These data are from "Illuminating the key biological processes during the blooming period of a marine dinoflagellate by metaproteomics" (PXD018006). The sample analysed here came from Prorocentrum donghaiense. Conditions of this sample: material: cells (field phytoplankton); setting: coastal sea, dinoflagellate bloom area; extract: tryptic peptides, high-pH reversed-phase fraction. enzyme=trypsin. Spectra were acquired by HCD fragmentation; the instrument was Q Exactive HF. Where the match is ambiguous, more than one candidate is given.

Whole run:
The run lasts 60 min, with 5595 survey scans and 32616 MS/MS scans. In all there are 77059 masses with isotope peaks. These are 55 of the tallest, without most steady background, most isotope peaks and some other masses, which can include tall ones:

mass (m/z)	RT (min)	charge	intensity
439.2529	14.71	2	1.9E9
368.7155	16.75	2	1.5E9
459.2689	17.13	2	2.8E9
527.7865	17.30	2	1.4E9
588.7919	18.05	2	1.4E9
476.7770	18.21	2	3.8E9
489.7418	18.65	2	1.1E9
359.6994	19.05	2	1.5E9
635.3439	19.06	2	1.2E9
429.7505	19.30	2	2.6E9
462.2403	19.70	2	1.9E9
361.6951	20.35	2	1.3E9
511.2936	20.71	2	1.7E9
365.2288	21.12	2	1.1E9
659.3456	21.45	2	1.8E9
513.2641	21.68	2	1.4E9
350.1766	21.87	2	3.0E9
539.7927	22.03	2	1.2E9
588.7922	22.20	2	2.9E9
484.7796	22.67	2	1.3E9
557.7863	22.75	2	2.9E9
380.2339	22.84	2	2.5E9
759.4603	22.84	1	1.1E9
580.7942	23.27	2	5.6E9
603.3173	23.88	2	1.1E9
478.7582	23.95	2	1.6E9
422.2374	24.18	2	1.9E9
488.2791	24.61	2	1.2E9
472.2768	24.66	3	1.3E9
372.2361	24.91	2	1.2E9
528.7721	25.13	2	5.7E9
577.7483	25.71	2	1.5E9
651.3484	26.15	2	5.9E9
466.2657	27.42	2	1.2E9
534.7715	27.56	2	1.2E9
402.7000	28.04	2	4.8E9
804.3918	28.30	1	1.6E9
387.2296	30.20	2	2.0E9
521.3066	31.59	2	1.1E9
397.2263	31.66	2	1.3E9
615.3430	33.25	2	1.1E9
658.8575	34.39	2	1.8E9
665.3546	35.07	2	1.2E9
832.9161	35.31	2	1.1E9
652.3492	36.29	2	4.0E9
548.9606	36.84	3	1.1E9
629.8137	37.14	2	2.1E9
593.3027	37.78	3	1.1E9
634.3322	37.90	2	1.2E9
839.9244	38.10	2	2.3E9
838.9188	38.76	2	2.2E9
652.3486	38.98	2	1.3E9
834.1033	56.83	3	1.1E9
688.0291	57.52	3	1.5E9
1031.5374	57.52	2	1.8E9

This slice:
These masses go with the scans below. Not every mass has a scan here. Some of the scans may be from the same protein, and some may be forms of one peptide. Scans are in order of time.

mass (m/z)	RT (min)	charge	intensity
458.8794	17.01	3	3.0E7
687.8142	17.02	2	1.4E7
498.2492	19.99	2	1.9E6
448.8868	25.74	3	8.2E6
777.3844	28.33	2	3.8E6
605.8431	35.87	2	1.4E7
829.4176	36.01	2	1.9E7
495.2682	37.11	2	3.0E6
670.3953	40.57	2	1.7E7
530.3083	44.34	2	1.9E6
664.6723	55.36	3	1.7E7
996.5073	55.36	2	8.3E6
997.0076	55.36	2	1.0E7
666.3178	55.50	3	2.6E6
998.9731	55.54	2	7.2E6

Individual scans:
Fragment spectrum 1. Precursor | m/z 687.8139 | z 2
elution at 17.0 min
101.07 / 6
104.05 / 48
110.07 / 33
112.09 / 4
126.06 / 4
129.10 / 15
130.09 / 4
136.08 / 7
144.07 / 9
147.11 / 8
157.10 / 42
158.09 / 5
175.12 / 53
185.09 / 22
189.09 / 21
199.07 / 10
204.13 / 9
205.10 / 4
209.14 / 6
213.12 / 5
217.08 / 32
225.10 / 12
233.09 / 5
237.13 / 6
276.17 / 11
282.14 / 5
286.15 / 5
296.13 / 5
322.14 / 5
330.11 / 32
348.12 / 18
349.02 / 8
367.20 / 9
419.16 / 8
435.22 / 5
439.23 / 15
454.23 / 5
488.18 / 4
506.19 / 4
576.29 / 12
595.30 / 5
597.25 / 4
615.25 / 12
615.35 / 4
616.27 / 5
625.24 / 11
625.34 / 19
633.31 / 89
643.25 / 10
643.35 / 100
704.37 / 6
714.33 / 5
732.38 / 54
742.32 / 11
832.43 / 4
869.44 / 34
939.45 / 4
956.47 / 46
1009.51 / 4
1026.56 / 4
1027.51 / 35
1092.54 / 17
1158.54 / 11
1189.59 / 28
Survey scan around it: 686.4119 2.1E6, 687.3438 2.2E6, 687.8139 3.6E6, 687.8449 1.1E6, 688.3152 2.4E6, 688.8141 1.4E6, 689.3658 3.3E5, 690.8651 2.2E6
Putative IDs:
- DTMASHVGHYTR, 99%
From: Splicing factor subunit (PCOR1329_LOCUS57738, A0ABN9VG92, Prorocentrum cordatum)
Peak assignments: 175.12 (y1); 276.17 (y2); 439.23 (y3); 576.29 (y4); 633.31 (y5); 732.38 (y6); 869.44 (y7); 435.22 (y7²⁺); 956.47 (y8); 1027.51 (y9); 1158.54 (y10); 217.08 (b2); 348.12 (b3); 419.16 (b4); 506.19 (b5); 643.25 (b6); 742.32 (b7); 158.09 (y1-NH3); 939.45 (y8-NH3); 199.07 (b2-H2O); 330.11 (b3-H2O); 488.18 (b5-H2O); 625.24 (b6-H2O); 189.09 (a2); 615.25 (a6); 129.10 (int. VG-CO); 157.10 (int. VG); 205.10 (int. TM-CO); 209.14 (int. HV-CO); 225.10 (int. SH); 233.09 (int. TM); 237.13 (int. HV); 296.13 (int. ASH); 104.05 (M immonium); 110.07 (H immonium); 112.09 (R-NH3 immonium); 136.08 (Y immonium)

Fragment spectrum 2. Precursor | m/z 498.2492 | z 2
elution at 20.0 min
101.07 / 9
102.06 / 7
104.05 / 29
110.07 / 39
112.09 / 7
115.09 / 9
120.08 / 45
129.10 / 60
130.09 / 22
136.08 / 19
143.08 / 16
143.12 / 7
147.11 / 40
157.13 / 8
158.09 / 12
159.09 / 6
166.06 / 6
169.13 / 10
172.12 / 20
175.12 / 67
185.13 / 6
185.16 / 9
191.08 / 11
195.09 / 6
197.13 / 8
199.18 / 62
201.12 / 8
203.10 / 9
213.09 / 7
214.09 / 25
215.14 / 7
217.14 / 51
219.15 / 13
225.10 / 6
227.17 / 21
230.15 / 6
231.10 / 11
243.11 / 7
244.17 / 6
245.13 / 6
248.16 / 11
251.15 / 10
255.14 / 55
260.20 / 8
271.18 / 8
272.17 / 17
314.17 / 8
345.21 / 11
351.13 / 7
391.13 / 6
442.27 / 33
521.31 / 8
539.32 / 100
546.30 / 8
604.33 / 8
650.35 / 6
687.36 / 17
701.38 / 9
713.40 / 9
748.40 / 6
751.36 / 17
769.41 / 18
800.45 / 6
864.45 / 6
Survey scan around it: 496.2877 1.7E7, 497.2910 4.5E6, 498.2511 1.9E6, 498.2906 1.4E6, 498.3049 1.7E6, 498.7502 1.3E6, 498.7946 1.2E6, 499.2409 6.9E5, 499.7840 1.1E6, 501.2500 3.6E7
Putative IDs:
- MLM[+15.9949]QDLTK, 99%
From: Selenoprotein O (PCOR1329_LOCUS41542, A0ABN9TR72, Prorocentrum cordatum)
Peak assignments: 147.11 (y1); 248.16 (y2); 604.33 (y5); 751.36 (y6); 864.45 (y7); 245.13 (b2); 129.10 (y1-H2O); 130.09 (y1-NH3); 230.15 (y2-H2O); 687.36 (y6-CH4SO); 800.45 (y7-CH4SO); 217.14 (a2); 101.07 (Q immonium); 104.05 (M immonium)
Another precursor seems to contribute: LLTEPPPTK, 2+, precursor 498.29. Ions: 227.17 (b2); 345.21 (y3); 442.27 (y4); 539.32 (y5); 769.41 (y7)

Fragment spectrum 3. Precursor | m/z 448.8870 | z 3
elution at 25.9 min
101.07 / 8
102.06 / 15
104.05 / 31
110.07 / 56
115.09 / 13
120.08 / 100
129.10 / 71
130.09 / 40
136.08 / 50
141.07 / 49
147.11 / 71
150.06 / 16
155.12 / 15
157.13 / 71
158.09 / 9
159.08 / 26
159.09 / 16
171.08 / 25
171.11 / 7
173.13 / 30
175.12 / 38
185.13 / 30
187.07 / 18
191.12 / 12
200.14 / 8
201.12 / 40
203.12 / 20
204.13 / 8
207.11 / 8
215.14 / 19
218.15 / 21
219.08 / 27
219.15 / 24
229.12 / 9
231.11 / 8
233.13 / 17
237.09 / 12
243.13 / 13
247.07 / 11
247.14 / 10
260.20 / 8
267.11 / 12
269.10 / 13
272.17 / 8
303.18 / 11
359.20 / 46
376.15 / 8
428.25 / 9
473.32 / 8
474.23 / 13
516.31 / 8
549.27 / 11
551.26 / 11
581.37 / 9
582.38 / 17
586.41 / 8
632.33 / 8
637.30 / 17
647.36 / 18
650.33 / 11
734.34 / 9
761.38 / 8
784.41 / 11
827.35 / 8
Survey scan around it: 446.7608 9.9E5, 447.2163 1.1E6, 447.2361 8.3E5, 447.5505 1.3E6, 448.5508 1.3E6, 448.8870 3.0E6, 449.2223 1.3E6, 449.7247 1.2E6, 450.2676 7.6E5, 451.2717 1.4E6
Putative IDs:
- ADIEMHMANIAK isolated at M+1, 99%
From: Selenoprotein O (PCOR1329_LOCUS41542, A0ABN9TR72, Prorocentrum cordatum)
Peak assignments: 147.11 (y1); 218.15 (y2); 516.31 (y5); 647.36 (y6); 784.41 (y7); 187.07 (b2); 129.10 (y1-H2O); 130.09 (y1-NH3); 200.14 (y2-H2O); 201.12 (y2-NH3); 428.25 (y4-NH3); 159.08 (a2); 102.06 (E immonium); 104.05 (M immonium); 110.07 (H immonium)

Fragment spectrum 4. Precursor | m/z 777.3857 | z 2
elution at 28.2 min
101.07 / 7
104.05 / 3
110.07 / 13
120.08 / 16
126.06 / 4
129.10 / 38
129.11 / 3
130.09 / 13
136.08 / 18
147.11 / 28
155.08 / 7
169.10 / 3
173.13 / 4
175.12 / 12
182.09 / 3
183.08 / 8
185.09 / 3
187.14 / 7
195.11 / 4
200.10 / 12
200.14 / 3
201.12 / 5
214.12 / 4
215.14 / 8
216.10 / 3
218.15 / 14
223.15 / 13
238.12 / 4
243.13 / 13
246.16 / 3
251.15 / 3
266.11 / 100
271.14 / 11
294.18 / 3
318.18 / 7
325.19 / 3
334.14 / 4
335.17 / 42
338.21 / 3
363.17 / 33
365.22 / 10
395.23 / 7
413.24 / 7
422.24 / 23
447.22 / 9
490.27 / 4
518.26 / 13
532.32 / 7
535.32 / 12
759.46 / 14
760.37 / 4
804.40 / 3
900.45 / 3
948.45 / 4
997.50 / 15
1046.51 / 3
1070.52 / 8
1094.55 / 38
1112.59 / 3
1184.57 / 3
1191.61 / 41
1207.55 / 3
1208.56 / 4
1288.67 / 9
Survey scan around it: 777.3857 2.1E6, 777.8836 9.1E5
Putative IDs:
- [-17.0265]-QGPPPPPGFEEYKK, 90%
From: Uncharacterized protein (PCOR1329_LOCUS73477, A0ABN9X8A5, Prorocentrum cordatum)
Peak assignments: 147.11 (y1); 900.45 (y7); 997.50 (y8); 1094.55 (y9); 1191.61 (y10); 1288.67 (y11); 266.11 (b3); 363.17 (b4); 129.10 (y1-H2O); 130.09 (y1-NH3); 238.12 (a3); 335.17 (a4); 155.08 (int. GP); 195.11 (int. PP); 334.14 (int. GFE); 101.07 (Q immonium); 120.08 (F immonium); 136.08 (Y immonium)

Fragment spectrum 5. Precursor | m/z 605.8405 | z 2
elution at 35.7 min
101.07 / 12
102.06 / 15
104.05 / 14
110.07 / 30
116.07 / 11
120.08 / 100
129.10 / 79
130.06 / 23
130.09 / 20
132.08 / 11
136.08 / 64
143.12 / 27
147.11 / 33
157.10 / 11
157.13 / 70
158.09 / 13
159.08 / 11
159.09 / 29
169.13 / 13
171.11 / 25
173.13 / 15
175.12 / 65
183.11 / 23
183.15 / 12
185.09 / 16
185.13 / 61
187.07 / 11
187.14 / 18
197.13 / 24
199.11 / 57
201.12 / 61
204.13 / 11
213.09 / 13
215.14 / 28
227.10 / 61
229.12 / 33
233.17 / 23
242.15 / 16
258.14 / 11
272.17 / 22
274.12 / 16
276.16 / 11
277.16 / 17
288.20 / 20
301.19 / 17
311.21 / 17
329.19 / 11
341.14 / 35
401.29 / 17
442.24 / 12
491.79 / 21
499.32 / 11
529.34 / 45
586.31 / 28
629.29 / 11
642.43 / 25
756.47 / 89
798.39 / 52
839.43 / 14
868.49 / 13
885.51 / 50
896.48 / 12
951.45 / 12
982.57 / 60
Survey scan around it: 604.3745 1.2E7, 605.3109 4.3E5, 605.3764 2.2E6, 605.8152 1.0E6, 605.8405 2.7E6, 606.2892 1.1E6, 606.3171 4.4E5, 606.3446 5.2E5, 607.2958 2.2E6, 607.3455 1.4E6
Putative IDs:
- IDPENIQILR, 99%
From: N-alpha-acetyltransferase 15, NatA auxiliary subunit (PCOR1329_LOCUS39965, A0ABN9TKL8, Prorocentrum cordatum)
Peak assignments: 175.12 (y1); 288.20 (y2); 401.29 (y3); 529.34 (y4); 642.43 (y5); 756.47 (y6); 885.51 (y7); 982.57 (y8); 491.79 (y8²⁺); 229.12 (b2); 158.09 (y1-NH3); 868.49 (y7-NH3); 201.12 (a2); 341.14 (int. PEN); 101.07 (Q immonium); 102.06 (E immonium)

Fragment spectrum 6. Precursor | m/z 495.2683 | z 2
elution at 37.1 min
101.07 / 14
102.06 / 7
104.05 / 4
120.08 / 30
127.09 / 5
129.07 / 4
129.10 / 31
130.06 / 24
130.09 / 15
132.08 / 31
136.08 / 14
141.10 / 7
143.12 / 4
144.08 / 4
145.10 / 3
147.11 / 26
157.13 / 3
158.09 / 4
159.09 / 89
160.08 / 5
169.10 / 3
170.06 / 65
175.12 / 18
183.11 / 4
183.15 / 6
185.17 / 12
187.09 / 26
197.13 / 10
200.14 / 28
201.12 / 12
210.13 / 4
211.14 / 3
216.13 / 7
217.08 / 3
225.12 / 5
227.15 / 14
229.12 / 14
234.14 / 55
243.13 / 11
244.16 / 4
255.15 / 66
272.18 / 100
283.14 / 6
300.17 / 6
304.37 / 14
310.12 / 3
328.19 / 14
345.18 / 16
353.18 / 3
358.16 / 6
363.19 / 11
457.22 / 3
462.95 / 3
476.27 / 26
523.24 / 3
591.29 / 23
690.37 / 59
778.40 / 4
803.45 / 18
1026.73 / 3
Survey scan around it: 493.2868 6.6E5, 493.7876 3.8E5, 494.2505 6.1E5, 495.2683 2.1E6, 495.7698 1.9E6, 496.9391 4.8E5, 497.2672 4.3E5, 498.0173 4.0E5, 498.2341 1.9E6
Putative IDs:
- WLDVIESK, 98%
From: DNA polymerase epsilon catalytic subunit (PCOR1329_LOCUS30221, A0ABN9SK60, Prorocentrum cordatum)
Peak assignments: 147.11 (y1); 234.14 (y2); 363.19 (y3); 476.27 (y4); 690.37 (y6); 803.45 (y7); 300.17 (b2); 129.10 (y1-H2O); 130.09 (y1-NH3); 216.13 (y2-H2O); 345.18 (y3-H2O); 272.18 (a2); 201.12 (int. LD-CO); 217.08 (int. ES); 225.12 (int. IE-H2O); 229.12 (int. LD); 243.13 (int. IE); 328.19 (int. LDV); 102.06 (E immonium); 159.09 (W immonium)

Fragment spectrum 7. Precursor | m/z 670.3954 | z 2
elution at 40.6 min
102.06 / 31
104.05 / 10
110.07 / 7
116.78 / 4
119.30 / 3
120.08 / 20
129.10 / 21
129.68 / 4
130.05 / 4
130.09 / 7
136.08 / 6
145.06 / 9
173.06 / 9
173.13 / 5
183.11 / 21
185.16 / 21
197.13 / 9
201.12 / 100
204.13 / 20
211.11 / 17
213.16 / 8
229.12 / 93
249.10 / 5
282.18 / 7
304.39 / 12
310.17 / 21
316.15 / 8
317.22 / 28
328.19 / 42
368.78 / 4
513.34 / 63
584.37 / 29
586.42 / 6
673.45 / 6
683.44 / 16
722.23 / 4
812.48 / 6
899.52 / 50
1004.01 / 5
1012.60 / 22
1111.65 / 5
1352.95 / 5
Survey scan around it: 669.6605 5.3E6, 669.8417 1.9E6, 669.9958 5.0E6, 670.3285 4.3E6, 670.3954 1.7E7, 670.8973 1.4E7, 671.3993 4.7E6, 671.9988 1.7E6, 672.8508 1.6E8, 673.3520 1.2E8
Putative IDs:
- EVVLSEVAPLVGK, 98%
From: N-alpha-acetyltransferase 15, NatA auxiliary subunit (PCOR1329_LOCUS39965, A0ABN9TKL8, Prorocentrum cordatum)
Peak assignments: 204.13 (y2); 513.34 (y5); 584.37 (y6); 683.44 (y7); 812.48 (y8); 899.52 (y9); 1012.60 (y10); 229.12 (b2); 328.19 (b3); 129.10 (y1-H2O); 130.09 (y1-NH3); 211.11 (b2-H2O); 310.17 (b3-H2O); 102.06 (a1); 201.12 (a2); 185.16 (int. VL-CO); 213.16 (int. VL); 282.18 (int. APL); 316.15 (int. SEV)

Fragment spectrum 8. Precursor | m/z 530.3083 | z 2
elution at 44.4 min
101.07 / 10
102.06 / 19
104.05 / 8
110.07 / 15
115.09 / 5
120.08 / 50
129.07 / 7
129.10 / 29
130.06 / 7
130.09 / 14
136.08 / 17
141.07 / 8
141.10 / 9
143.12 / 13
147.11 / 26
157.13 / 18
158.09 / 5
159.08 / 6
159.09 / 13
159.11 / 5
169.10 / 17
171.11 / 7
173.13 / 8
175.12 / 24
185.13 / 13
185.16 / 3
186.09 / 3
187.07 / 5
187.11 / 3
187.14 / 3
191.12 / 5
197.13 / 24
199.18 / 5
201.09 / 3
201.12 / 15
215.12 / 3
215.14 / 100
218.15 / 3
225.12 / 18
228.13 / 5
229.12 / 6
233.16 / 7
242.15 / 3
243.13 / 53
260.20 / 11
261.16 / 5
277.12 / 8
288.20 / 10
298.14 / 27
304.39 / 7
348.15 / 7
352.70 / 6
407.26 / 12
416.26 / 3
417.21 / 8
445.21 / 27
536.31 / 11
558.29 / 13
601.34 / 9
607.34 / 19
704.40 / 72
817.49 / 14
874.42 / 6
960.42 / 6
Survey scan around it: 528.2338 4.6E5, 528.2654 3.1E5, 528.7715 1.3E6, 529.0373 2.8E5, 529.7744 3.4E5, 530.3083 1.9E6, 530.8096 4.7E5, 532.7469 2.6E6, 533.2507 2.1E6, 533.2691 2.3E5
Putative IDs:
- ELLPAEFLK, 98%
From: Uncharacterized protein (PCOR1329_LOCUS69785, A0ABN9WV05, Prorocentrum cordatum)
Peak assignments: 147.11 (y1); 260.20 (y2); 407.26 (y3); 536.31 (y4); 607.34 (y5); 704.40 (y6); 352.70 (y6²⁺); 817.49 (y7); 243.13 (b2); 129.10 (y1-H2O); 130.09 (y1-NH3); 225.12 (b2-H2O); 102.06 (a1); 215.14 (a2); 141.10 (int. PA-CO); 169.10 (int. PA); 201.09 (int. AE); 233.16 (int. FL-CO); 261.16 (int. FL); 277.12 (int. EF); 298.14 (int. PAE); 348.15 (int. AEF); 445.21 (int. PAEF); 558.29 (int. PAEFL); 120.08 (F immonium)

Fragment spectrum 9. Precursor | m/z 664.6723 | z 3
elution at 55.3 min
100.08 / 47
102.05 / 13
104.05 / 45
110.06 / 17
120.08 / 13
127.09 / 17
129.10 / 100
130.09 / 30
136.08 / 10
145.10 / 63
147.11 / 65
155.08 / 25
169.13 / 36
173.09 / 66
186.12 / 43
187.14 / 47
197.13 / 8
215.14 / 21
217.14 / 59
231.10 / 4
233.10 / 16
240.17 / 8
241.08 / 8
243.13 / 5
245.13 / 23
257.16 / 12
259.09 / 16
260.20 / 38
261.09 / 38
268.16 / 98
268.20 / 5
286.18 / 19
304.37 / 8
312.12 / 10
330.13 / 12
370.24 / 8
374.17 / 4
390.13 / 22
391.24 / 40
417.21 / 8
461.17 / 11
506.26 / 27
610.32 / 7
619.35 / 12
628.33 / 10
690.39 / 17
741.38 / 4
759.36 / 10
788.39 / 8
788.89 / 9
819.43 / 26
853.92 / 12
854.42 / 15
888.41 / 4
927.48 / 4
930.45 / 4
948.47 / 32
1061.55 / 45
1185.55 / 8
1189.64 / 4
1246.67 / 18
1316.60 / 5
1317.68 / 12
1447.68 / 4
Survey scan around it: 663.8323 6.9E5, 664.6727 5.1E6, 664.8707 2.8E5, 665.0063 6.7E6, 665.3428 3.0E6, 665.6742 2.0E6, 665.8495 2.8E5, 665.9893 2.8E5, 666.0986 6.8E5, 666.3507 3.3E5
Putative IDs:
- ATIMEEAGKLEEALDMLK, 99%
From: N-alpha-acetyltransferase 15, NatA auxiliary subunit (PCOR1329_LOCUS39965, A0ABN9TKL8, Prorocentrum cordatum)
Peak assignments: 147.11 (y1); 260.20 (y2); 391.24 (y3); 506.26 (y4); 619.35 (y5); 690.39 (y6); 819.43 (y7); 948.47 (y8); 1061.55 (y9); 1189.64 (y10); 1246.67 (y11); 788.39 (y14²⁺); 853.92 (y15²⁺); 173.09 (b2); 286.18 (b3); 417.21 (b4); 129.10 (y1-H2O); 130.09 (y1-NH3); 930.45 (y8-H2O); 155.08 (b2-H2O); 268.16 (b3-H2O); 145.10 (a2); 186.12 (int. GK); 187.14 (int. TI-CO); 197.13 (int. TI-H2O); 215.14 (int. TI); 217.14 (int. IM-CO); 231.10 (int. EE-CO); 233.10 (int. ME-CO); 241.08 (int. EE-H2O); 243.13 (int. LE); 245.13 (int. IM); 257.16 (int. AGK); 259.09 (int. EE); 261.09 (int. ME); 312.12 (int. EEA-H2O); 330.13 (int. EEA); 370.24 (int. AGKL); 374.17 (int. IME); 390.13 (int. MEE); 461.17 (int. MEEA); 102.05 (E immonium); 104.05 (M immonium); 788.89 (y14²⁺ iso1); 854.42 (y15²⁺ iso1)

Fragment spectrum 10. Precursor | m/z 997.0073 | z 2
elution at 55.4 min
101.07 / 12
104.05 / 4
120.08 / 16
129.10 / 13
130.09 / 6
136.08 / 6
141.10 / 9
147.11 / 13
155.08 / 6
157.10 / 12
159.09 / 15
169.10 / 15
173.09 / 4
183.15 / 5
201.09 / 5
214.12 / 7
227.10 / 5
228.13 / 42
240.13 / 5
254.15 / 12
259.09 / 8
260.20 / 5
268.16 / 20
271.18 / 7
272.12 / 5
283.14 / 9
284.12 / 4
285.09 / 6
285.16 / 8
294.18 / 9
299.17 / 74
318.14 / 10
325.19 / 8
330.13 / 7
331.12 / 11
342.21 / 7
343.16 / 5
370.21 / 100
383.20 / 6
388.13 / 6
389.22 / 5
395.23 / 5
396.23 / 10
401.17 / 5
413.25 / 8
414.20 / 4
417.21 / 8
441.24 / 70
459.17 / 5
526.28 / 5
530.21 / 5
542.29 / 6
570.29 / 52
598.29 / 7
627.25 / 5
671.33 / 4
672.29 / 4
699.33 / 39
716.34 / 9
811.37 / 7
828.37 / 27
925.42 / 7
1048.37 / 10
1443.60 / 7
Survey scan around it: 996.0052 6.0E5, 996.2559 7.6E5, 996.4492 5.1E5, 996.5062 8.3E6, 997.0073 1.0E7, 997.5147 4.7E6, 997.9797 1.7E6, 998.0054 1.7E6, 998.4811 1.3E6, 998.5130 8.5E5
Putative IDs:
- ATIMEEAGKLEEALDMLK isolated at M+1, 50%
- anything else, 50%
From: N-alpha-acetyltransferase 15, NatA auxiliary subunit (PCOR1329_LOCUS39965, A0ABN9TKL8, Prorocentrum cordatum), if the peptide is right
Peak assignments: 147.11 (y1); 260.20 (y2); 173.09 (b2); 417.21 (b4); 129.10 (y1-H2O); 130.09 (y1-NH3); 155.08 (b2-H2O); 268.16 (b3-H2O); 389.22 (a4); 104.05 (M immonium)

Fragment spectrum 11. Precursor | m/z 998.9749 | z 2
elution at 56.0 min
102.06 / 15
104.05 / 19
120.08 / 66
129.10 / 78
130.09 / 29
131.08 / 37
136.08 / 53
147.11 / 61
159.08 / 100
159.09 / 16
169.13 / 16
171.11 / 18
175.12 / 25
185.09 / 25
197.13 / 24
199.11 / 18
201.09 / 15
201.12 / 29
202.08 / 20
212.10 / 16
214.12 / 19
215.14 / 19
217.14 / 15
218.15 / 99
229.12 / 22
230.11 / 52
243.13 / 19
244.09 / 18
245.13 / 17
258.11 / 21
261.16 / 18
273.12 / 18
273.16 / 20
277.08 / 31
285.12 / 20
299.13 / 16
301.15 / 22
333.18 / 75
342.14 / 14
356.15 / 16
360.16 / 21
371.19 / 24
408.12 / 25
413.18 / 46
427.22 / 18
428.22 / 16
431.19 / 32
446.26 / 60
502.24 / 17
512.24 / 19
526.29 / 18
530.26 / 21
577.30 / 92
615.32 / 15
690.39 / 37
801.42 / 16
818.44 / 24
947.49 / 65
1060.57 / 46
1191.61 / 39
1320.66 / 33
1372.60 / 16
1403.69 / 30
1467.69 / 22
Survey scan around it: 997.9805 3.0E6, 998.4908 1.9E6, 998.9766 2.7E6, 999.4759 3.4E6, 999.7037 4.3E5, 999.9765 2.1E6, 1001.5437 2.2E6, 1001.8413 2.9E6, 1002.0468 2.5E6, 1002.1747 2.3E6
Putative IDs:
- SAASGGVM[+15.9949]EMIEQIMLDAK, 99%
From: Uncharacterized protein (PCOR1329_LOCUS73477, A0ABN9X8A5, Prorocentrum cordatum)
Peak assignments: 147.11 (y1); 218.15 (y2); 333.18 (y3); 446.26 (y4); 577.30 (y5); 690.39 (y6); 818.44 (y7); 947.49 (y8); 1060.57 (y9); 1191.61 (y10); 1320.66 (y11); 1467.69 (y12); 159.08 (b2); 230.11 (b3); 431.19 (b6); 530.26 (b7); 129.10 (y1-H2O); 130.09 (y1-NH3); 201.12 (y2-NH3); 801.42 (y7-NH3); 1403.69 (y12-CH4SO); 212.10 (b3-H2O); 299.13 (b4-H2O); 356.15 (b5-H2O); 413.18 (b6-H2O); 512.24 (b7-H2O); 131.08 (a2); 202.08 (int. SGG); 214.12 (int. GGV); 215.14 (int. IE-CO); 217.14 (int. MI-CO); 229.12 (int. LD); 243.13 (int. IE); 245.13 (int. MI); 258.11 (int. EQ); 273.12 (int. ASGG); 277.08 (int. M[+15.9949]E); 301.15 (int. SGGV); 360.16 (int. MLD); 371.19 (int. IEQ); 408.12 (int. M[+15.9949]EM); 102.06 (E immonium); 104.05 (M immonium)

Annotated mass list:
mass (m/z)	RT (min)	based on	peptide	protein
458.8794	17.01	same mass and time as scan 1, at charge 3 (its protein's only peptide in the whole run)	DTMASHVGHYTR	Splicing factor subunit (A0ABN9VG92) (rests on one peptide)
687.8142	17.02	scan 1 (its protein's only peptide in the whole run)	DTMASHVGHYTR	Splicing factor subunit (A0ABN9VG92) (rests on one peptide)
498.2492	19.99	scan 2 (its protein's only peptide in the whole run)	MLM[+15.9949]QDLTK	Selenoprotein O (A0ABN9TR72) (rests on one peptide)
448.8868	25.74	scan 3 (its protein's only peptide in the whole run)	ADIEMHMANIAK isolated at M+1	Selenoprotein O (A0ABN9TR72) (rests on one peptide)
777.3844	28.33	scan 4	[-17.0265]-QGPPPPPGFEEYKK	Uncharacterized protein (A0ABN9X8A5)
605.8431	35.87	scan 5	IDPENIQILR	N-alpha-acetyltransferase 15, NatA auxiliary subunit (A0ABN9TKL8)
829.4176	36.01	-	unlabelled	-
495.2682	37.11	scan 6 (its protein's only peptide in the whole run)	WLDVIESK	DNA polymerase epsilon catalytic subunit (A0ABN9SK60) (rests on one peptide)
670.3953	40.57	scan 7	EVVLSEVAPLVGK	N-alpha-acetyltransferase 15, NatA auxiliary subunit (A0ABN9TKL8)
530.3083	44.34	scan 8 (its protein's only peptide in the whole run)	ELLPAEFLK	Uncharacterized protein (A0ABN9WV05) (rests on one peptide)
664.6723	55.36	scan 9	ATIMEEAGKLEEALDMLK	N-alpha-acetyltransferase 15, NatA auxiliary subunit (A0ABN9TKL8)
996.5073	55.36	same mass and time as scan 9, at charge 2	ATIMEEAGKLEEALDMLK	N-alpha-acetyltransferase 15, NatA auxiliary subunit (A0ABN9TKL8)
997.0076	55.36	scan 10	ATIMEEAGKLEEALDMLK isolated at M+1 (uncertain)	N-alpha-acetyltransferase 15, NatA auxiliary subunit (A0ABN9TKL8), if the peptide is right
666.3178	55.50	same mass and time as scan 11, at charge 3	SAASGGVM[+15.9949]EMIEQIMLDAK	Uncharacterized protein (A0ABN9X8A5)
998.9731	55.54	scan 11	SAASGGVM[+15.9949]EMIEQIMLDAK	Uncharacterized protein (A0ABN9X8A5)

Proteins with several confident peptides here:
- Scans 2 and 3: 2 peptides of Selenoprotein O (PCOR1329_LOCUS41542, A0ABN9TR72, Prorocentrum cordatum). These scans cover residues 521-532 and 679-686 of its 769 residues.
- Scans 4 and 11: 2 peptides of Uncharacterized protein (PCOR1329_LOCUS73477, A0ABN9X8A5, Prorocentrum cordatum). These scans cover residues 306-338 of its 452 residues.
- Scans 5, 7 and 9: 3 peptides of N-alpha-acetyltransferase 15, NatA auxiliary subunit (PCOR1329_LOCUS39965, A0ABN9TKL8, Prorocentrum cordatum). These scans cover residues 105-114, 192-209 and 870-882 of its 1011 residues. Scan 10 may belong here too.